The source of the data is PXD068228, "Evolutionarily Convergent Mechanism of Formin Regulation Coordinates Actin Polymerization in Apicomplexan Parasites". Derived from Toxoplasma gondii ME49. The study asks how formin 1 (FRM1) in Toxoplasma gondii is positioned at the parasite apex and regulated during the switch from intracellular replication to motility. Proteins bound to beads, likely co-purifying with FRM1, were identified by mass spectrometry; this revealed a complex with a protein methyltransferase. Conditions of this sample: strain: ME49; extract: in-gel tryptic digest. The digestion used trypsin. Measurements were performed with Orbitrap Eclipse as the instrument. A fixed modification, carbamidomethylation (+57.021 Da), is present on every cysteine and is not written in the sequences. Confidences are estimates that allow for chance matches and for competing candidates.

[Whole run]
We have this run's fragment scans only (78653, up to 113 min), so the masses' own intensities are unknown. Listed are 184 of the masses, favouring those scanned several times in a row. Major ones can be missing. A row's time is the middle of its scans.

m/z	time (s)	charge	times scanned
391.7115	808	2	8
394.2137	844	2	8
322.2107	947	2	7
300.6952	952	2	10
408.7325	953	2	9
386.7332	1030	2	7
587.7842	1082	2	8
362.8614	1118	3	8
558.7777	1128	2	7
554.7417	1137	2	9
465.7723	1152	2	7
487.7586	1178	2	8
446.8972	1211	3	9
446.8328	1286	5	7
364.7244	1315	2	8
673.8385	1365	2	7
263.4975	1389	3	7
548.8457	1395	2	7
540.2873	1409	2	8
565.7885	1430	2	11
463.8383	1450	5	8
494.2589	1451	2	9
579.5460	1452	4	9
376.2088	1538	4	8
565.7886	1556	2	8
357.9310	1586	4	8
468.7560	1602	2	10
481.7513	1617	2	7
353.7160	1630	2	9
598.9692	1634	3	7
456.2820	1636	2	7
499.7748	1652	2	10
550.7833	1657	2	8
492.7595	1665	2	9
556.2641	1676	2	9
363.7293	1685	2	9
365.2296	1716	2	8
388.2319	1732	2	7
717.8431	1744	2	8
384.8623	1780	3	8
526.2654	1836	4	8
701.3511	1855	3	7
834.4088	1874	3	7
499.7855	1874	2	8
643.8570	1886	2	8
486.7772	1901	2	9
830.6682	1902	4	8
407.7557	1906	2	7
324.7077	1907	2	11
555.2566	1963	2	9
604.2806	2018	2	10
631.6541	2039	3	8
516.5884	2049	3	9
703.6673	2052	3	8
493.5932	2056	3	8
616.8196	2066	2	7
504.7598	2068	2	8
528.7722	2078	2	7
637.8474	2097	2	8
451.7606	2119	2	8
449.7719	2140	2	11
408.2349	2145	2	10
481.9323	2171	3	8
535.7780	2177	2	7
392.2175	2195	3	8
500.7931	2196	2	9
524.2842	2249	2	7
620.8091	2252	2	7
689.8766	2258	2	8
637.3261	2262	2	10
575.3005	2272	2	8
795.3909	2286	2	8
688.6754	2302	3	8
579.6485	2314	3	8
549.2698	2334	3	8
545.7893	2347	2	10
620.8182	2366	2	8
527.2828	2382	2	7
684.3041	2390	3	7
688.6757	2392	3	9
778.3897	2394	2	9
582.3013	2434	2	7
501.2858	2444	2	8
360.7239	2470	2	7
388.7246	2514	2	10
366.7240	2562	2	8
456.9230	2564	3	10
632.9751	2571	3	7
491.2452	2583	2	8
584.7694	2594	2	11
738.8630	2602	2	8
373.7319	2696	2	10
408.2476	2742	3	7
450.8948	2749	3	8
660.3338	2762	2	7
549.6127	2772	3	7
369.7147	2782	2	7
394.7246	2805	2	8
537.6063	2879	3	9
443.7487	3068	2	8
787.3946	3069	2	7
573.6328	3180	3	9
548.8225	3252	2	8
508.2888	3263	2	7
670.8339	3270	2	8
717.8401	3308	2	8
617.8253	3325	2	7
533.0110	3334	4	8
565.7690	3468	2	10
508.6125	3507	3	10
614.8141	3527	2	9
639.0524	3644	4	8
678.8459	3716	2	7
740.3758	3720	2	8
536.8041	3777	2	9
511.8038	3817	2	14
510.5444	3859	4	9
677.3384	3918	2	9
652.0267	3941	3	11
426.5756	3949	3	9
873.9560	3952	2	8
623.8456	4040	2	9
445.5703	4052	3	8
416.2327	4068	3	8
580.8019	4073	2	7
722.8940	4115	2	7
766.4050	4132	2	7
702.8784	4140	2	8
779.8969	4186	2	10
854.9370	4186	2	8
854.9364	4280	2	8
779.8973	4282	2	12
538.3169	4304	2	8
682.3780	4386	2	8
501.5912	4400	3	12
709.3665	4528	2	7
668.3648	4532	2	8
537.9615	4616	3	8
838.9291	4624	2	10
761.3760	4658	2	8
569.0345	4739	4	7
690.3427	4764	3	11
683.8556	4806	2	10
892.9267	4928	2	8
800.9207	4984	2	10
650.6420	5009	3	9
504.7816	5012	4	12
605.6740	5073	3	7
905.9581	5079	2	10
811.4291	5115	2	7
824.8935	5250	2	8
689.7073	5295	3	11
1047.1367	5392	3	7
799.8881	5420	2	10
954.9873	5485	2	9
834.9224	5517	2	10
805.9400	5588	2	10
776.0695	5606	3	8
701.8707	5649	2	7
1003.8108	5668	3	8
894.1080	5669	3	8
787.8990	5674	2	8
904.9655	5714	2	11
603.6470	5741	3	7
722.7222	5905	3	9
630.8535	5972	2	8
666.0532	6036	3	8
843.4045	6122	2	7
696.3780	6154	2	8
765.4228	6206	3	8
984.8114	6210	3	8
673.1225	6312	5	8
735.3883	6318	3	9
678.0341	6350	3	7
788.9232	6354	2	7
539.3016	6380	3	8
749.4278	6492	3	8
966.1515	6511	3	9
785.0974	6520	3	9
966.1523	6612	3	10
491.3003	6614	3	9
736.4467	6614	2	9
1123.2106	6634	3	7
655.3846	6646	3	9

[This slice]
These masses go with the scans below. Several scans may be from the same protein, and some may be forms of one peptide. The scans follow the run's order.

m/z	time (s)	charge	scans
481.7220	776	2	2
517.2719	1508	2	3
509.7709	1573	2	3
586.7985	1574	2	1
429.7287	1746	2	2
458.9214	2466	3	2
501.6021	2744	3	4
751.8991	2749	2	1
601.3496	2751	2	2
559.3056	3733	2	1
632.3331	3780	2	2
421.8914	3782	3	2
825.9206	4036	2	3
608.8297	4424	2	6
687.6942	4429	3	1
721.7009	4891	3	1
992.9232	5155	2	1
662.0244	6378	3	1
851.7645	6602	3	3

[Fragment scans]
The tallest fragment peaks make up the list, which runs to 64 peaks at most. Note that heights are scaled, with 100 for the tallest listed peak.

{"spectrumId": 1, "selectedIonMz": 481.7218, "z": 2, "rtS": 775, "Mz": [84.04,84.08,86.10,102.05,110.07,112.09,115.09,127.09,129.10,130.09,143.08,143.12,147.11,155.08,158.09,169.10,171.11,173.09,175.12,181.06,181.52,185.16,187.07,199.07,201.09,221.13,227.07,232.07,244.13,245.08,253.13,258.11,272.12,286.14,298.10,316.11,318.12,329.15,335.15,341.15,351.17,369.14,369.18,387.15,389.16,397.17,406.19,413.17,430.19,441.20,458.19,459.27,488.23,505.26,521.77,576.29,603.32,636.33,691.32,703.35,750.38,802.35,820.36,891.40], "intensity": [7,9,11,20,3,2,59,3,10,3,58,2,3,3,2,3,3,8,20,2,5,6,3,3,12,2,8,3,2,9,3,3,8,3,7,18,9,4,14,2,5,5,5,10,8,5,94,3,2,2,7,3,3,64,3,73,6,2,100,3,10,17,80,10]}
Labelled peaks: 175.12 y1, 335.15 y2, 406.19 y3, 505.26 y4, 253.13 y4++, 576.29 y5, 691.32 y6, 820.36 y7, 891.40 y8, 143.08 b2, 272.12 b3, 387.15 b4, 458.19 b5, 158.09 y1-NH3, 318.12 y2-NH3, 389.16 y3-NH3, 488.23 y4-NH3, 802.35 y7-H2O, 369.14 b4-H2O, 115.09 a2, 244.13 a3, 430.19 a5, 143.12 int AV-CO, 171.11 int AV, 173.09 int AE-CO, 187.07 int DA, 201.09 int AE, 227.07 int ED-H2O, 232.07 int AC, 245.08 int ED, 298.10 int AED-H2O, 316.11 int AED, 84.04 imm. E-H2O, 102.05 imm. E, 112.09 imm. R-NH3
ID: AAEDAVACR
Confidence: 99%
Runners-up: none close
Protein: RNA recognition motif-containing protein (TGME49_209850, S8GUL9)

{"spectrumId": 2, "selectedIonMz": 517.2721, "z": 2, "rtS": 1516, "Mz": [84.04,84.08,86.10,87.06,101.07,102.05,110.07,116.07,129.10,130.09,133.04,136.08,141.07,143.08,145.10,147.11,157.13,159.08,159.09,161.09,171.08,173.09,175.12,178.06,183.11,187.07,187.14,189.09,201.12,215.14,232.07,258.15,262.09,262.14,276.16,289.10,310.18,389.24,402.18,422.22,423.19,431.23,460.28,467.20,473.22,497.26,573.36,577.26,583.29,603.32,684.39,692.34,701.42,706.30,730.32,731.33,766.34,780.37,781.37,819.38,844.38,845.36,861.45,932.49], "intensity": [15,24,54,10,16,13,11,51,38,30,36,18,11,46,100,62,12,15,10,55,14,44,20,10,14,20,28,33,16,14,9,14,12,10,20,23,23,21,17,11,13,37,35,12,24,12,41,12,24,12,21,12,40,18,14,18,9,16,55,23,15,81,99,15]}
Labelled peaks: 147.11 y1, 276.16 y2, 389.24 y3, 460.28 y4, 573.36 y5, 701.42 y6, 861.45 y7, 431.23 y7++, 932.49 y8, 173.09 b2, 129.10 y1-H2O, 130.09 y1-NH3, 258.15 y2-H2O, 684.39 y6-NH3, 422.22 y7-H2O++, 145.10 a2, 402.18 int CQL, 473.22 int ACQL, 84.04 imm. E-H2O, 84.08 imm. K-NH3, 86.10 imm. L/I, 101.07 imm. Q, 102.05 imm. E, 133.04 imm. C(cam)
ID: TACQLAIEK
Confidence: 99%
Runners-up: none close
Protein: T-complex protein 1 subunit eta (TGME49_297500, S8FBF9)

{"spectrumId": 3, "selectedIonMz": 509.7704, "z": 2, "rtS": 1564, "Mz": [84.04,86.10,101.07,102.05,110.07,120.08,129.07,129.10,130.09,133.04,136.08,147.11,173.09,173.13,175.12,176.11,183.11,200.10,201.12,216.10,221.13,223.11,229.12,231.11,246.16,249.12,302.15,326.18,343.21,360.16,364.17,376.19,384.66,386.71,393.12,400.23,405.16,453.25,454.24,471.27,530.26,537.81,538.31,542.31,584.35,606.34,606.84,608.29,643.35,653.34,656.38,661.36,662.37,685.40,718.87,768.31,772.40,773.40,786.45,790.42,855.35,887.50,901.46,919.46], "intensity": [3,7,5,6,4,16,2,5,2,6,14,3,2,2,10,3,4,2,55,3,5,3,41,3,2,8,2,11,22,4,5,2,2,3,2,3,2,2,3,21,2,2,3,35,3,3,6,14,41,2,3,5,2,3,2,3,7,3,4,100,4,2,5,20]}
Labelled peaks: 175.12 y1, 246.16 y2, 343.21 y3, 471.27 y4, 542.31 y5, 643.35 y6, 790.42 y7, 919.46 y8, 229.12 b2, 376.19 b3, 326.18 y3-NH3, 454.24 y4-NH3, 772.40 y7-H2O, 386.71 y7-H2O++, 901.46 y8-H2O, 530.26 b5-H2O, 201.12 a2, 173.09 int TA, 200.10 int AQ, 221.13 int FT-CO, 231.11 int FT-H2O, 249.12 int FT, 84.04 imm. E-H2O, 101.07 imm. Q, 102.05 imm. E, 120.08 imm. F
ID: VEFTAQPAR
Confidence: 99%
Runners-up: none close
Protein: RNA recognition motif-containing protein (TGME49_209850, S8GUL9)

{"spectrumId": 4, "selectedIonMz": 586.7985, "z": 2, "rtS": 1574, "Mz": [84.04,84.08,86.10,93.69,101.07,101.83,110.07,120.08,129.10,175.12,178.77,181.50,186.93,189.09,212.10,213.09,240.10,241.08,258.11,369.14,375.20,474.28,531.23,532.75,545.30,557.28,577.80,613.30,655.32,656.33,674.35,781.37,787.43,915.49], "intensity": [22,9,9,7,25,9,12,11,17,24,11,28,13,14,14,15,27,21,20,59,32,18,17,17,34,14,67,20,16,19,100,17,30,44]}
Labelled peaks: 175.12 y1, 375.20 y3, 474.28 y4, 545.30 y5, 674.35 y6, 787.43 y7, 915.49 y8, 258.11 b2, 656.33 y6-H2O, 240.10 b2-H2O, 241.08 b2-NH3, 369.14 b3-NH3, 781.37 b7-NH3, 101.07 a1, 577.80 precursor-H2O++, 84.04 imm. E-H2O, 86.10 imm. L/I
ID: QEQIEAVAER
Confidence: 99%
Runners-up: none close
Protein: P-type phospholipid transporter (TGME49_247690, A0A125YTQ9)

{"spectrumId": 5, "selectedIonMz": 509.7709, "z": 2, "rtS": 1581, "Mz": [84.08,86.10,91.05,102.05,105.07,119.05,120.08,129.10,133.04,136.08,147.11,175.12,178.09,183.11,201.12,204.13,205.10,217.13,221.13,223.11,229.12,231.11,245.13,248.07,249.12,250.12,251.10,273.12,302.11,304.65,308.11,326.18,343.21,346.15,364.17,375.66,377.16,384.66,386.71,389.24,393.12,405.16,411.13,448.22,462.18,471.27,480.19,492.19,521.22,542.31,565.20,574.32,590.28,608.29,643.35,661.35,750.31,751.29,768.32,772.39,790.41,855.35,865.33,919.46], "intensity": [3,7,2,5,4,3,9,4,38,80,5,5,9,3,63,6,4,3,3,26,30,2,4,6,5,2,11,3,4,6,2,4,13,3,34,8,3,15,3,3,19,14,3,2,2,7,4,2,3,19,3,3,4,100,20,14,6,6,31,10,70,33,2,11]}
Same precursor as scan 3 and at about the same time. Recurring here: scan 3's b2, y1, y3, y4, y5, y6, y7 and y8.
Labelled peaks: 175.12 y1, 343.21 y3, 471.27 y4, 542.31 y5, 643.35 y6, 790.41 y7, 919.46 y8, 229.12 b2, 326.18 y3-NH3, 386.71 y7-H2O++, 201.12 a2, 102.05 imm. E, 120.08 imm. F
ID: VEFTAQPAR
Confidence: 99%
Runners-up: none close
Protein: RNA recognition motif-containing protein (TGME49_209850, S8GUL9)
Another precursor seems to contribute: YSCPFCGK [z=2] - 147.11 y1, 204.13 y2, 251.10 b2, 364.17 y3, 411.13 b3, 608.29 y5, 768.32 y6, 855.35 y7

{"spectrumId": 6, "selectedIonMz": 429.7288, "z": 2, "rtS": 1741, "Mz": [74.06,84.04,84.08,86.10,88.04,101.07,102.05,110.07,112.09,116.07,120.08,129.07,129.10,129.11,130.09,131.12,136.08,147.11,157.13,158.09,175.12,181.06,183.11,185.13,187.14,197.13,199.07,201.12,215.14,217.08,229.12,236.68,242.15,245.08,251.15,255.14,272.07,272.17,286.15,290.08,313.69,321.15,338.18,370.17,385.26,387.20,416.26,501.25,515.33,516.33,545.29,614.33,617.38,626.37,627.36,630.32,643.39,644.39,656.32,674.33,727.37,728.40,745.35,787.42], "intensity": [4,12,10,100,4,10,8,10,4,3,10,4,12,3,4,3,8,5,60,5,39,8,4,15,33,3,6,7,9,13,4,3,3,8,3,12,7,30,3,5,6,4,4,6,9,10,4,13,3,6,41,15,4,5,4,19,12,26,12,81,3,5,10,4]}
Labelled peaks: 175.12 y1, 272.17 y2, 385.26 y3, 545.29 y4, 674.33 y5, 787.42 y6, 185.13 b2, 158.09 y1-NH3, 255.14 y2-NH3, 656.32 y5-H2O, 157.13 a2, 272.07 int EC-H2O, 290.08 int EC, 84.04 imm. E-H2O, 86.10 imm. L/I, 102.05 imm. E, 112.09 imm. R-NH3
ID: ALECIPR
Confidence: 99%
Runners-up: none close
Protein: T-complex protein 1 subunit eta (TGME49_297500, S8FBF9)

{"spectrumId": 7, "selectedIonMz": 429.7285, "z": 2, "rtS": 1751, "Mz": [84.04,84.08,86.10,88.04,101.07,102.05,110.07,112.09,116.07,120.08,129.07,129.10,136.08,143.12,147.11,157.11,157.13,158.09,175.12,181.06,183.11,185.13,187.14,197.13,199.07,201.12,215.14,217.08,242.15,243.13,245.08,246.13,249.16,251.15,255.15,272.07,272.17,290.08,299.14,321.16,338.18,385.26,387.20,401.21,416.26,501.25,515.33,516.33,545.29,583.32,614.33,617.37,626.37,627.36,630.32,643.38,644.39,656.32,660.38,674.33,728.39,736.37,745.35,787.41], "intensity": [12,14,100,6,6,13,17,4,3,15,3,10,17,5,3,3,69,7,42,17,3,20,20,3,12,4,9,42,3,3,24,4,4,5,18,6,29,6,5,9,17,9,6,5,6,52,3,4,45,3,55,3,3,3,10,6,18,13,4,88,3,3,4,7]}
The same precursor as scan 6 and at about the same time. Shared peaks include that scan's b2, y1, y2, y3, y4, y5 and y6.
Labelled peaks: 175.12 y1, 272.17 y2, 385.26 y3, 545.29 y4, 674.33 y5, 787.41 y6, 185.13 b2, 157.11 y1-H2O, 158.09 y1-NH3, 255.15 y2-NH3, 656.32 y5-H2O, 157.13 a2, 215.14 int LE-CO, 243.13 int LE, 272.07 int EC-H2O, 290.08 int EC, 84.04 imm. E-H2O, 86.10 imm. L/I, 102.05 imm. E, 112.09 imm. R-NH3
ID: ALECIPR
Confidence: 99%
Runners-up: none close
Protein: T-complex protein 1 subunit eta (TGME49_297500, S8FBF9)

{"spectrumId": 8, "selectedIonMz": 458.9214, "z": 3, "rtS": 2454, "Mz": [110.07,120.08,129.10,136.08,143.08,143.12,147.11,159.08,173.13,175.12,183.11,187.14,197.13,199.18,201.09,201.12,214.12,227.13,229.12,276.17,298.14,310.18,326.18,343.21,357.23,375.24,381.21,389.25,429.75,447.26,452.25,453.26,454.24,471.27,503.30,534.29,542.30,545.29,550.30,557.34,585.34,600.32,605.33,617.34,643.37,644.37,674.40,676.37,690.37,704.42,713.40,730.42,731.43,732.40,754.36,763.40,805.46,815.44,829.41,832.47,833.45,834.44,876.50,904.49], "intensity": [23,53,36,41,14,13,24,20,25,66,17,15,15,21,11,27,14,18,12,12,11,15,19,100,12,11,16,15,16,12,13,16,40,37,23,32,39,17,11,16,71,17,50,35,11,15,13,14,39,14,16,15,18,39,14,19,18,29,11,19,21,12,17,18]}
Against scan 5, the neutral mass is about 356.22 Da heavier. The peaks in common include scan 5's y1, y3, y4 and y5. Moved by the same mass: scan 5's b2 to 585.34 (b5 here).
Labelled peaks: 175.12 y1, 343.21 y3, 471.27 y4, 542.30 y5, 201.12 b2, 357.23 b3, 585.34 b5, 732.40 b6, 833.45 b7, 904.49 b8, 326.18 y3-NH3, 453.26 y4-H2O, 454.24 y4-NH3, 183.11 b2-H2O, 815.44 b7-H2O, 173.13 a2, 557.34 a5, 805.46 a7, 876.50 a8, 229.12 int VE, 120.08 imm. F
ID: SLRVEFTAQPAR
Confidence: 99%
Runners-up: none close
Protein: RNA recognition motif-containing protein (TGME49_209850, S8GUL9)

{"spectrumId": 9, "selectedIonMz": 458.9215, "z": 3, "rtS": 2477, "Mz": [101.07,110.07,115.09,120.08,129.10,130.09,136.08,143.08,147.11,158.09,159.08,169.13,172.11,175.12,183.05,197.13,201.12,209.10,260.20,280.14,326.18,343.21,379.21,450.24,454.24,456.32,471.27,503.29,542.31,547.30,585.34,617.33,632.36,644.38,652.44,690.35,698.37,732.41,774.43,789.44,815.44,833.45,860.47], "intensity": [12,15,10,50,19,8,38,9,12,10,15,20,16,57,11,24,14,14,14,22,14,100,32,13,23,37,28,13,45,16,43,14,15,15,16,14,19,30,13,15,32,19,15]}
Same precursor as scan 8 and at about the same time. Recurring here: that scan's b2, b5, b6, b7, y1, y3, y4 and y5.
Labelled peaks: 175.12 y1, 343.21 y3, 172.11 y3++, 471.27 y4, 542.31 y5, 201.12 b2, 585.34 b5, 732.41 b6, 833.45 b7, 158.09 y1-NH3, 326.18 y3-NH3, 454.24 y4-NH3, 815.44 b7-H2O, 101.07 imm. Q, 120.08 imm. F
ID: SLRVEFTAQPAR
Confidence: 99%
Runners-up: none close
Protein: RNA recognition motif-containing protein (TGME49_209850, S8GUL9)

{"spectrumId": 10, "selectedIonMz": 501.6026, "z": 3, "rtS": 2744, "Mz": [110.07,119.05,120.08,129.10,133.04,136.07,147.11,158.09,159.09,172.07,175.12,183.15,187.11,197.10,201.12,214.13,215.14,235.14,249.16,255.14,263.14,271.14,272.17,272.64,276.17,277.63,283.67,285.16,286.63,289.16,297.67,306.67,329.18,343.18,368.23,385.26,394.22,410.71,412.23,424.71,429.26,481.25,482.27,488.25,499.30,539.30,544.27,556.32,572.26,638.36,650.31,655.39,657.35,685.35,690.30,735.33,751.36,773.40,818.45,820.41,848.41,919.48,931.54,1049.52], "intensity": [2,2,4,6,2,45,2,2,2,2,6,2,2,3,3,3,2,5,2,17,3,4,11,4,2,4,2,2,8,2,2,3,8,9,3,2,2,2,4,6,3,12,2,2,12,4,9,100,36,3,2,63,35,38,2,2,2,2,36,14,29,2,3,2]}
Labelled peaks: 175.12 y1, 272.17 y2, 385.26 y3, 499.30 y4, 556.32 y5, 655.39 y6, 818.45 y7, 931.54 y8, 214.13 b2, 412.23 b4, 572.26 b5, 286.63 b5++, 685.35 b6, 343.18 b6++, 848.41 b7, 424.71 b7++, 158.09 y1-NH3, 255.14 y2-NH3, 368.23 y3-NH3, 482.27 y4-NH3, 539.30 y5-NH3, 638.36 y6-NH3, 197.10 b2-NH3, 394.22 b4-H2O, 277.63 b5-H2O++, 544.27 a5, 657.35 a6, 820.41 a7, 172.07 int GN, 235.14 int YV-CO, 263.14 int YV, 271.14 int VGN, 285.16 int GNL, 133.04 imm. C(cam), 136.07 imm. Y
ID: GRPTCIYVGNLPR
Confidence: 99%
Runners-up: none close
Protein: RNA recognition motif-containing protein (TGME49_209850, S8GUL9)

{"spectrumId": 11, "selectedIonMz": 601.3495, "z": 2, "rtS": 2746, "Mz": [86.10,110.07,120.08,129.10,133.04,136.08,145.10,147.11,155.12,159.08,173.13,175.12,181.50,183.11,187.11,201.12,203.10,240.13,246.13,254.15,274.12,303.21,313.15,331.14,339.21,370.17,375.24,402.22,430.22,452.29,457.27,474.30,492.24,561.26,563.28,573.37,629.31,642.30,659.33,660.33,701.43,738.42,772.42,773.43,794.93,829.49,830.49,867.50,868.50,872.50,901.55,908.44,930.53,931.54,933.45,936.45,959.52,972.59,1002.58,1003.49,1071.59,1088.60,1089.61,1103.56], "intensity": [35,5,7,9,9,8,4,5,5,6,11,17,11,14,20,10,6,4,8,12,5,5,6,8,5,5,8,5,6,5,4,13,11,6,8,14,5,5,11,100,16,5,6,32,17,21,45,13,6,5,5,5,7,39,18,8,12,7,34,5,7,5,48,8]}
Labelled peaks: 175.12 y1, 375.24 y3, 474.30 y4, 573.37 y5, 701.43 y6, 829.49 y8, 930.53 y9, 1088.60 y11, 201.12 b2, 1071.59 y11-NH3, 183.11 b2-H2O, 254.15 b3-H2O, 173.13 a2, 86.10 imm. L/I
ID: ISATGAQVVLSR
Confidence: 99%
Runners-up: none close
Protein: T-complex protein 1 subunit eta (TGME49_297500, S8FBF9)

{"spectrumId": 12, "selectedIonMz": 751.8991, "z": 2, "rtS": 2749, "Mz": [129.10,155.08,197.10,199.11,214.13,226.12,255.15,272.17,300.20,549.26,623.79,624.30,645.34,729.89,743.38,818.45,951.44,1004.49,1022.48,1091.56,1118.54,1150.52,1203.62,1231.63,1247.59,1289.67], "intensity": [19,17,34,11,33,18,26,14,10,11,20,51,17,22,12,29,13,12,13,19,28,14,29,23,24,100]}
Same neutral mass as scan 10, in a different charge state and at about the same time. The peaks in common include scan 10's b2, y2 and y7.
Labelled peaks: 272.17 y2, 818.45 y7, 1091.56 y9, 1289.67 y11, 645.34 y11++, 214.13 b2, 1004.49 b9, 1118.54 b10, 1231.63 b11, 255.15 y2-NH3, 197.10 b2-NH3, 1203.62 a11, 743.38 precursor-NH3++, 199.11 int PT
ID: GRPTCIYVGNLPR
Confidence: 99%
Runners-up: none close
Protein: RNA recognition motif-containing protein (TGME49_209850, S8GUL9)

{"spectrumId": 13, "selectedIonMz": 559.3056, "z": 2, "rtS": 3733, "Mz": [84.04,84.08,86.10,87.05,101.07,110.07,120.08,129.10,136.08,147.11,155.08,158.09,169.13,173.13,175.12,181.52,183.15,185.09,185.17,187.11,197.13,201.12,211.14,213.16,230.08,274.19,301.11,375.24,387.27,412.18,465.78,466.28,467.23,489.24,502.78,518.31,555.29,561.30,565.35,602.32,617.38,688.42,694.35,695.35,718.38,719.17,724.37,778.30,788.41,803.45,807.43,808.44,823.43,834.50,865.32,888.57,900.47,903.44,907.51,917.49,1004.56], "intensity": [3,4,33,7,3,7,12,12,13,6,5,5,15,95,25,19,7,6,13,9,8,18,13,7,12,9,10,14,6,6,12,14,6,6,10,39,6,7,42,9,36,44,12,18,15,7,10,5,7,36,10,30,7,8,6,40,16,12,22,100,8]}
Labelled peaks: 175.12 y1, 274.19 y2, 387.27 y3, 518.31 y4, 617.38 y5, 688.42 y6, 803.45 y7, 917.49 y8, 201.12 b2, 158.09 y1-NH3, 900.47 y8-NH3, 412.18 b4-H2O, 173.13 a2, 185.17 int IV-CO, 213.16 int IV, 230.08 int ND, 301.11 int NDA, 86.10 imm. L/I, 87.05 imm. N
ID: SLNDAVMIVR
Confidence: 99%
Runners-up: none close
Protein: T-complex protein 1 subunit eta (TGME49_297500, S8FBF9)

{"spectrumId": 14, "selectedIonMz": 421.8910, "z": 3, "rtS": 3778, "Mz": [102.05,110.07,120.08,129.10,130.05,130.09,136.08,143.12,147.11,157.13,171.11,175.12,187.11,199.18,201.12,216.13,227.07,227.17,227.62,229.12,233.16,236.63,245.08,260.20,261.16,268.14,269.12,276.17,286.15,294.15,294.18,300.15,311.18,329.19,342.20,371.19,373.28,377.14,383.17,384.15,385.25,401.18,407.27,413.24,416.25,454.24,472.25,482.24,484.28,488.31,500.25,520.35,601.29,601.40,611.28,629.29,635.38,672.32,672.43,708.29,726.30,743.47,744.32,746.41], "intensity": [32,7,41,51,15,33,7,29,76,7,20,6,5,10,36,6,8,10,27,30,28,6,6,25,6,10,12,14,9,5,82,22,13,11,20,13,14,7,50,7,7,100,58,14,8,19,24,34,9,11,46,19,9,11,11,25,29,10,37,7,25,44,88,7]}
Labelled peaks: 147.11 y1, 294.18 y2, 407.27 y3, 520.35 y4, 635.38 y5, 286.15 b2, 401.18 b3, 500.25 b4, 629.29 b5, 744.32 b6, 129.10 y1-H2O, 130.09 y1-NH3, 276.17 y2-H2O, 746.41 y6-H2O, 268.14 b2-H2O, 269.12 b2-NH3, 383.17 b3-H2O, 384.15 b3-NH3, 482.24 b4-H2O, 611.28 b5-H2O, 726.30 b6-H2O, 102.05 a1, 472.25 a4, 601.29 a5, 199.18 int IL-CO, 201.12 int VE-CO, 227.07 int ED-H2O, 227.17 int IL, 229.12 int VE, 233.16 int LF-CO, 245.08 int ED, 261.16 int LF, 342.20 int DIL, 120.08 imm. F
ID: ERDVEDILFK
Confidence: 99%
Runners-up: none close
Protein: RNA recognition motif-containing protein (TGME49_209850, S8GUL9)
Another precursor seems to contribute: VAAIDLLK [z=2] - 171.11 b2, 260.20 y2, 373.28 y3, 488.31 y4, 601.40 y5, 672.43 y6, 743.47 y7

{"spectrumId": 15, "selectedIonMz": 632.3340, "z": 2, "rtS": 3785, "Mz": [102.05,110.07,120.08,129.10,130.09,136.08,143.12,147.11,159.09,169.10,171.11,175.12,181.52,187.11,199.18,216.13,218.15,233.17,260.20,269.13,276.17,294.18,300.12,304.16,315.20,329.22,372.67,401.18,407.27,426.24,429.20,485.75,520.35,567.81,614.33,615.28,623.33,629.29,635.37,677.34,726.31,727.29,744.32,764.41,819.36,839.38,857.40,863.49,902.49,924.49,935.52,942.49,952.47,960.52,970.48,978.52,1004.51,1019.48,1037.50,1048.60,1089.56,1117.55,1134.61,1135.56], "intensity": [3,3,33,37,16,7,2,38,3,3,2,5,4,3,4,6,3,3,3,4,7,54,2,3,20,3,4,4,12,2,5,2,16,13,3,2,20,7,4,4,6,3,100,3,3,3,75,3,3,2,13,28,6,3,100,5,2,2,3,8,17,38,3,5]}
Same neutral mass as scan 14, in a different charge state and at about the same time. Shared peaks include scan 14's b3, b5, b6, y1, y2, y3, y4 and y5.
Labelled peaks: 147.11 y1, 294.18 y2, 407.27 y3, 520.35 y4, 635.37 y5, 863.49 y7, 978.52 y8, 1134.61 y9, 567.81 y9++, 401.18 b3, 629.29 b5, 744.32 b6, 372.67 b6++, 857.40 b7, 429.20 b7++, 970.48 b8, 485.75 b8++, 1117.55 b9, 129.10 y1-H2O, 130.09 y1-NH3, 276.17 y2-H2O, 269.13 b2-NH3, 726.31 b6-H2O, 727.29 b6-NH3, 839.38 b7-H2O, 952.47 b8-H2O, 102.05 a1, 942.49 a8, 1089.56 a9, 623.33 precursor-H2O++, 120.08 imm. F
ID: ERDVEDILFK
Confidence: 99%
Runners-up: none close
Protein: RNA recognition motif-containing protein (TGME49_209850, S8GUL9)

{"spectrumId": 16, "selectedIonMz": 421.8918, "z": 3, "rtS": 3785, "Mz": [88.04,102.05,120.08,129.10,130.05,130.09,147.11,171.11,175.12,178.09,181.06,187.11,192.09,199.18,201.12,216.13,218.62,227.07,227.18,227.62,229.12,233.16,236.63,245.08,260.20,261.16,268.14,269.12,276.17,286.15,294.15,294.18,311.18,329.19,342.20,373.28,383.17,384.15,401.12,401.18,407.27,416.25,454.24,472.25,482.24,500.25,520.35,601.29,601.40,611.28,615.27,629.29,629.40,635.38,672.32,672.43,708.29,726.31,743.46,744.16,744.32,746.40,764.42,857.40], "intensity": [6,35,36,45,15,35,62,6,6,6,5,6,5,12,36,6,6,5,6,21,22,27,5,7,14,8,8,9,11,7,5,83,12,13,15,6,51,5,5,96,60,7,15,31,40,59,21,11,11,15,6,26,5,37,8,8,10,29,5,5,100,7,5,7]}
Same neutral mass as scan 15, at another charge and at about the same time. The peaks in common include that scan's b5, b6, b7, y1, y2, y3, y4 and y5.
Labelled peaks: 147.11 y1, 294.18 y2, 407.27 y3, 520.35 y4, 635.38 y5, 764.42 y6, 286.15 b2, 401.18 b3, 500.25 b4, 629.29 b5, 744.32 b6, 857.40 b7, 129.10 y1-H2O, 130.09 y1-NH3, 276.17 y2-H2O, 746.40 y6-H2O, 268.14 b2-H2O, 269.12 b2-NH3, 383.17 b3-H2O, 384.15 b3-NH3, 192.09 b3-H2O++, 482.24 b4-H2O, 611.28 b5-H2O, 726.31 b6-H2O, 102.05 a1, 472.25 a4, 601.29 a5, 199.18 int IL-CO, 201.12 int VE-CO, 227.07 int ED-H2O, 227.18 int IL, 229.12 int VE, 233.16 int LF-CO, 245.08 int ED, 261.16 int LF, 342.20 int DIL, 88.04 imm. D, 120.08 imm. F
ID: ERDVEDILFK
Confidence: 99%
Runners-up: none close
Protein: RNA recognition motif-containing protein (TGME49_209850, S8GUL9)

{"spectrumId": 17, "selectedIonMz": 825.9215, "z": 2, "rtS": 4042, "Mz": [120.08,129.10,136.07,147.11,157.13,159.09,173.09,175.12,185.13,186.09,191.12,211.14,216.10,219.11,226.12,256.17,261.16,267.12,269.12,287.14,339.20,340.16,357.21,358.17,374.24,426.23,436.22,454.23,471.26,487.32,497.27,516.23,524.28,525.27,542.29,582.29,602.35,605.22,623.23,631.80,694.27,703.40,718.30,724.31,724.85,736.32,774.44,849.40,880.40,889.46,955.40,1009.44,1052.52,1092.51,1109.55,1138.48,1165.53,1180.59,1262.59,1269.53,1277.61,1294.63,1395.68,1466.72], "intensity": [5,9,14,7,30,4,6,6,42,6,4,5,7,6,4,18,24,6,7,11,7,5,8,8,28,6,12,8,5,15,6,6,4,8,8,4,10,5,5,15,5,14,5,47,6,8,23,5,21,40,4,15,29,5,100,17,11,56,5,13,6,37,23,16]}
Labelled peaks: 147.11 y1, 261.16 y2, 374.24 y3, 487.32 y4, 602.35 y5, 703.40 y6, 774.44 y7, 889.46 y8, 1052.52 y9, 1109.55 y10, 1180.59 y11, 1294.63 y12, 1395.68 y13, 1466.72 y14, 185.13 b2, 256.17 b3, 357.21 b4, 471.26 b5, 542.29 b6, 1277.61 b13, 129.10 y1-H2O, 1092.51 y10-NH3, 724.85 y14-H2O++, 339.20 b4-H2O, 454.23 b5-NH3, 525.27 b6-NH3, 582.29 b7-NH3, 157.13 a2, 173.09 int AT, 186.09 int NA, 216.10 int TN, 269.12 int ATN-H2O, 287.14 int ATN, 358.17 int ATNA, 136.07 imm. Y
ID: ALATNAGYDATDILNK
Confidence: 99%
Runners-up: none close
Protein: T-complex protein 1 subunit eta (TGME49_297500, S8FBF9)

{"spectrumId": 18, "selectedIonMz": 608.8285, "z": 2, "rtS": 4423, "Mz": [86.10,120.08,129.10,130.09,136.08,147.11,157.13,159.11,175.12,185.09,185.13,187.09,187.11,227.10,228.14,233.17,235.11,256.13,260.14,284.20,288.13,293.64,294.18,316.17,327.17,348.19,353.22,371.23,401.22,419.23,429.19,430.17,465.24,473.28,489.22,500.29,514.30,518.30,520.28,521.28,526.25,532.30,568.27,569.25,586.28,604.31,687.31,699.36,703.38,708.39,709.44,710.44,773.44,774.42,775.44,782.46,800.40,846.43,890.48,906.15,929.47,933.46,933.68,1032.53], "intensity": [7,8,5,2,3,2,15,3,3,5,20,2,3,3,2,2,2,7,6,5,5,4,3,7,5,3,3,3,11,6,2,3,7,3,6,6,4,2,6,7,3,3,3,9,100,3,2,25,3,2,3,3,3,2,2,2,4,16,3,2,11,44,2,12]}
Labelled peaks: 175.12 y1, 489.22 y4, 586.28 y5, 293.64 y5++, 699.36 y6, 846.43 y7, 933.46 y8, 1032.53 y9, 185.13 b2, 284.20 b3, 371.23 b4, 518.30 b5, 569.25 y5-NH3, 353.22 b4-H2O, 500.29 b5-H2O, 157.13 a2, 159.11 int VS-CO, 187.11 int VS, 235.11 int SF, 348.19 int SFL, 86.10 imm. L/I, 120.08 imm. F
ID: ALVSFLPPGCR
Confidence: 99%
Runners-up: none close
Protein: RNA recognition motif-containing protein (TGME49_209850, S8GUL9)

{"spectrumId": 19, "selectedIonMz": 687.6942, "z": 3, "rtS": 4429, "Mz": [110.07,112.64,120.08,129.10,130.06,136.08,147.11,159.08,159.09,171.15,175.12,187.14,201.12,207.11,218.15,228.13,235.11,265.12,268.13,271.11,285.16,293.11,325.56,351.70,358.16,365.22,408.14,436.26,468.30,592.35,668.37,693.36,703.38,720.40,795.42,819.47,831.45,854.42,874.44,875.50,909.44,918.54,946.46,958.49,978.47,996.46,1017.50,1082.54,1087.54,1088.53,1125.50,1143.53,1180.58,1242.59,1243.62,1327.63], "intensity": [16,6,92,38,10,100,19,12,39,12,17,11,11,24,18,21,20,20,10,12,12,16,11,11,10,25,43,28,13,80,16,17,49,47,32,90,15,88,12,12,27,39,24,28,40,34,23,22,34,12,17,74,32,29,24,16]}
Labelled peaks: 147.11 y1, 218.15 y2, 365.22 y3, 436.26 y4, 592.35 y6, 720.40 y7, 819.47 y8, 918.54 y9, 693.36 b7, 909.44 b9, 996.46 b10, 1143.53 b11, 1242.59 b12, 129.10 y1-H2O, 201.12 y2-NH3, 703.38 y7-NH3, 958.49 y19-NH3++, 978.47 b10-H2O, 159.08 int TG, 207.11 int SF-CO, 228.13 int VQ, 235.11 int SF, 265.12 int YT, 285.16 int VQG, 120.08 imm. F, 136.08 imm. Y
ID: KVTGGSYTDSFVVQGVAFAK
Confidence: 99%
Runners-up: none close
Protein: T-complex protein 1 subunit eta (TGME49_297500, S8FBF9)

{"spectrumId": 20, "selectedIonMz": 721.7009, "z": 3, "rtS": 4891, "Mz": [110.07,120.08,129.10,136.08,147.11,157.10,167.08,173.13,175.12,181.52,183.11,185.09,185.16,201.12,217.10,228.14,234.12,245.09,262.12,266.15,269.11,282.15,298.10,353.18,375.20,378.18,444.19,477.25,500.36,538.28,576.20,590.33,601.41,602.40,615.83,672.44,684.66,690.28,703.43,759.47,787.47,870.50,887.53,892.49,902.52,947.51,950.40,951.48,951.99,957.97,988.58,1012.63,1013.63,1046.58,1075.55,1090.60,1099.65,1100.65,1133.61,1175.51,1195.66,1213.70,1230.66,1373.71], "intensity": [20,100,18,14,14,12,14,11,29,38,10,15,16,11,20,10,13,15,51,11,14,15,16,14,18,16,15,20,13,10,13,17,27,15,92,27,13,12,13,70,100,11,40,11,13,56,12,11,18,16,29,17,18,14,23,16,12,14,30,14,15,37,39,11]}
Labelled peaks: 175.12 y1, 500.36 y4, 601.41 y5, 672.44 y6, 759.47 y7, 887.53 y8, 988.58 y9, 1213.70 y11, 1373.71 y12, 951.48 y16++, 262.12 b2, 375.20 b3, 950.40 b7, 1175.51 b9, 870.50 y8-NH3, 1195.66 y11-H2O, 245.09 b2-NH3, 234.12 a2, 110.07 imm. H, 120.08 imm. F
ID: FNLFMHCPQTQSATIVLR
Confidence: 99%
Runners-up: none close
Protein: T-complex protein 1 subunit eta (TGME49_297500, S8FBF9)

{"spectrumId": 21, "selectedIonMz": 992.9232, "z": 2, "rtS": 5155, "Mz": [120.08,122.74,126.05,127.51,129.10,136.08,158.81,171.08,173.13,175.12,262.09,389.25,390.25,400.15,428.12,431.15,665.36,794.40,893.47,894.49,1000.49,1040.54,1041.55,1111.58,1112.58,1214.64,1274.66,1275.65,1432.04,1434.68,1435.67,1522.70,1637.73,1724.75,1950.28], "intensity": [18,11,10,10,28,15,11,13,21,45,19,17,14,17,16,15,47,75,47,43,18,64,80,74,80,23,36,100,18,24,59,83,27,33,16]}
Labelled peaks: 175.12 y1, 389.25 y3, 665.36 y5, 794.40 y6, 893.47 y7, 1040.54 y8, 1111.58 y9, 1274.66 y10, 1434.68 y11, 262.09 b3, 400.15 b5-CH4SO, 120.08 imm. F, 136.08 imm. Y, 1041.55 y8 iso1, 1112.58 y9 iso1
ID: GGM(ox)SDSCYAFVEFETIR
Confidence: 99%
Runners-up: none close
Protein: RNA recognition motif-containing protein (TGME49_209850, S8GUL9)

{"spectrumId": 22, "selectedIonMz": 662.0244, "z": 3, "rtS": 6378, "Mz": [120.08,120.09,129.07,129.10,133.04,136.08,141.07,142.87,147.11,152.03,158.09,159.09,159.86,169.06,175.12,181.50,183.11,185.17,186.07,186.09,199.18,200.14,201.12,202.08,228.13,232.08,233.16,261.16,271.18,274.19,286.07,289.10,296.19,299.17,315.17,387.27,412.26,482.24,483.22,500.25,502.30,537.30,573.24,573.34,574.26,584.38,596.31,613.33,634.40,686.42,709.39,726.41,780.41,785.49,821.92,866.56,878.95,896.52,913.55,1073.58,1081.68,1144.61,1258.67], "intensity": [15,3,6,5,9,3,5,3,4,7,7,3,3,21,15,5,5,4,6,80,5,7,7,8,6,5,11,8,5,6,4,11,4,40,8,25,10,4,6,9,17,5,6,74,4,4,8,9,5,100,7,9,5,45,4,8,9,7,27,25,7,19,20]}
Labelled peaks: 175.12 y1, 274.19 y2, 387.27 y3, 502.30 y4, 573.34 y5, 686.42 y6, 785.49 y7, 913.55 y8, 1073.58 y9, 537.30 y9++, 1144.61 y10, 1258.67 y11, 186.09 b2, 299.17 b3, 412.26 b4, 613.33 b6, 726.41 b7, 896.52 y8-NH3, 169.06 b2-NH3, 596.31 b6-NH3, 709.39 b7-NH3, 158.09 a2, 271.18 a3, 183.11 int IS-H2O, 200.14 int NI-CO, 201.12 int IS, 202.08 int SN, 228.13 int NI, 232.08 int AC, 289.10 int CQ, 315.17 int ISN, 133.04 imm. C(cam)
ID: GQIISNINACQVIADIVR
Confidence: 99%
Runners-up: none close
Protein: T-complex protein 1 subunit eta (TGME49_297500, S8FBF9)

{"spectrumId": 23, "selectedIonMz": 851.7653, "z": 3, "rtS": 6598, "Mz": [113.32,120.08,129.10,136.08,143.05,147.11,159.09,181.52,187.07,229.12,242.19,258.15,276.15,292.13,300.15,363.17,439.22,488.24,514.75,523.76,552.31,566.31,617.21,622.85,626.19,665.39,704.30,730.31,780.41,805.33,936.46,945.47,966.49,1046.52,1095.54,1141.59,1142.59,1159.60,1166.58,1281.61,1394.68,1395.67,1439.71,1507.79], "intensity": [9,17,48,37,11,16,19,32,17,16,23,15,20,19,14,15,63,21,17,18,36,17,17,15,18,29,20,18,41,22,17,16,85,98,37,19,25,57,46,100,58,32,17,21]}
Labelled peaks: 147.11 y1, 276.15 y2, 439.22 y3, 552.31 y4, 665.39 y5, 780.41 y6, 966.49 y7, 1095.54 y8, 1166.58 y9, 1281.61 y10, 1394.68 y11, 242.19 b2, 488.24 b8++, 1046.52 b9, 523.76 b9++, 1159.60 b10, 129.10 y1-H2O, 258.15 y2-H2O, 1141.59 b10-H2O, 187.07 int DA, 229.12 int ID, 292.13 int YQ, 363.17 int YQA, 136.08 imm. Y, 159.09 imm. W, 1142.59 b10-H2O iso1
ID: LKTPDEYQAIIDAEWDIIYEK
Confidence: 99%
Runners-up: none close
Protein: T-complex protein 1 subunit eta (TGME49_297500, S8FBF9)

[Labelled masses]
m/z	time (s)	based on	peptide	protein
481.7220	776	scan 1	AAEDAVACR	RNA recognition motif-containing protein (S8GUL9)
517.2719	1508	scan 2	TACQLAIEK	T-complex protein 1 subunit eta (S8FBF9)
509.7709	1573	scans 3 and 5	VEFTAQPAR	RNA recognition motif-containing protein (S8GUL9)
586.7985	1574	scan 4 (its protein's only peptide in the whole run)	QEQIEAVAER	P-type phospholipid transporter (A0A125YTQ9) (rests on one peptide)
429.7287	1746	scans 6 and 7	ALECIPR	T-complex protein 1 subunit eta (S8FBF9)
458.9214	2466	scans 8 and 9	SLRVEFTAQPAR	RNA recognition motif-containing protein (S8GUL9)
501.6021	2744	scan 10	GRPTCIYVGNLPR	RNA recognition motif-containing protein (S8GUL9)
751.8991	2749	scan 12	GRPTCIYVGNLPR	RNA recognition motif-containing protein (S8GUL9)
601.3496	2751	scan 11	ISATGAQVVLSR	T-complex protein 1 subunit eta (S8FBF9)
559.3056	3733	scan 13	SLNDAVMIVR	T-complex protein 1 subunit eta (S8FBF9)
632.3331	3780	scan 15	ERDVEDILFK	RNA recognition motif-containing protein (S8GUL9)
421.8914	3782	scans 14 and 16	ERDVEDILFK	RNA recognition motif-containing protein (S8GUL9)
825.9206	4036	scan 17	ALATNAGYDATDILNK	T-complex protein 1 subunit eta (S8FBF9)
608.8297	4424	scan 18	ALVSFLPPGCR	RNA recognition motif-containing protein (S8GUL9)
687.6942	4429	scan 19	KVTGGSYTDSFVVQGVAFAK	T-complex protein 1 subunit eta (S8FBF9)
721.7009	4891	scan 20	FNLFMHCPQTQSATIVLR	T-complex protein 1 subunit eta (S8FBF9)
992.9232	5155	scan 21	GGM(ox)SDSCYAFVEFETIR	RNA recognition motif-containing protein (S8GUL9)
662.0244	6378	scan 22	GQIISNINACQVIADIVR	T-complex protein 1 subunit eta (S8FBF9)
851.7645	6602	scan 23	LKTPDEYQAIIDAEWDIIYEK	T-complex protein 1 subunit eta (S8FBF9)

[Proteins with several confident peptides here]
- Scans 1, 3, 5, 8, 9, 10, 12, 14, 15, 16, 18 and 21: 7 peptides of RNA recognition motif-containing protein (TGME49_209850, S8GUL9). These scans cover residues 211-223, 227-236, 250-275, 284-295 and 320-330 of its 1389 residues.
- Scans 2, 6, 7, 11, 13, 17, 19, 20, 22 and 23: 9 peptides of T-complex protein 1 subunit eta (TGME49_297500, S8FBF9). These scans cover residues 23-40, 129-137, 201-220, 259-279, 283-294, 360-377, 390-399 and 443-465 of its 546 residues.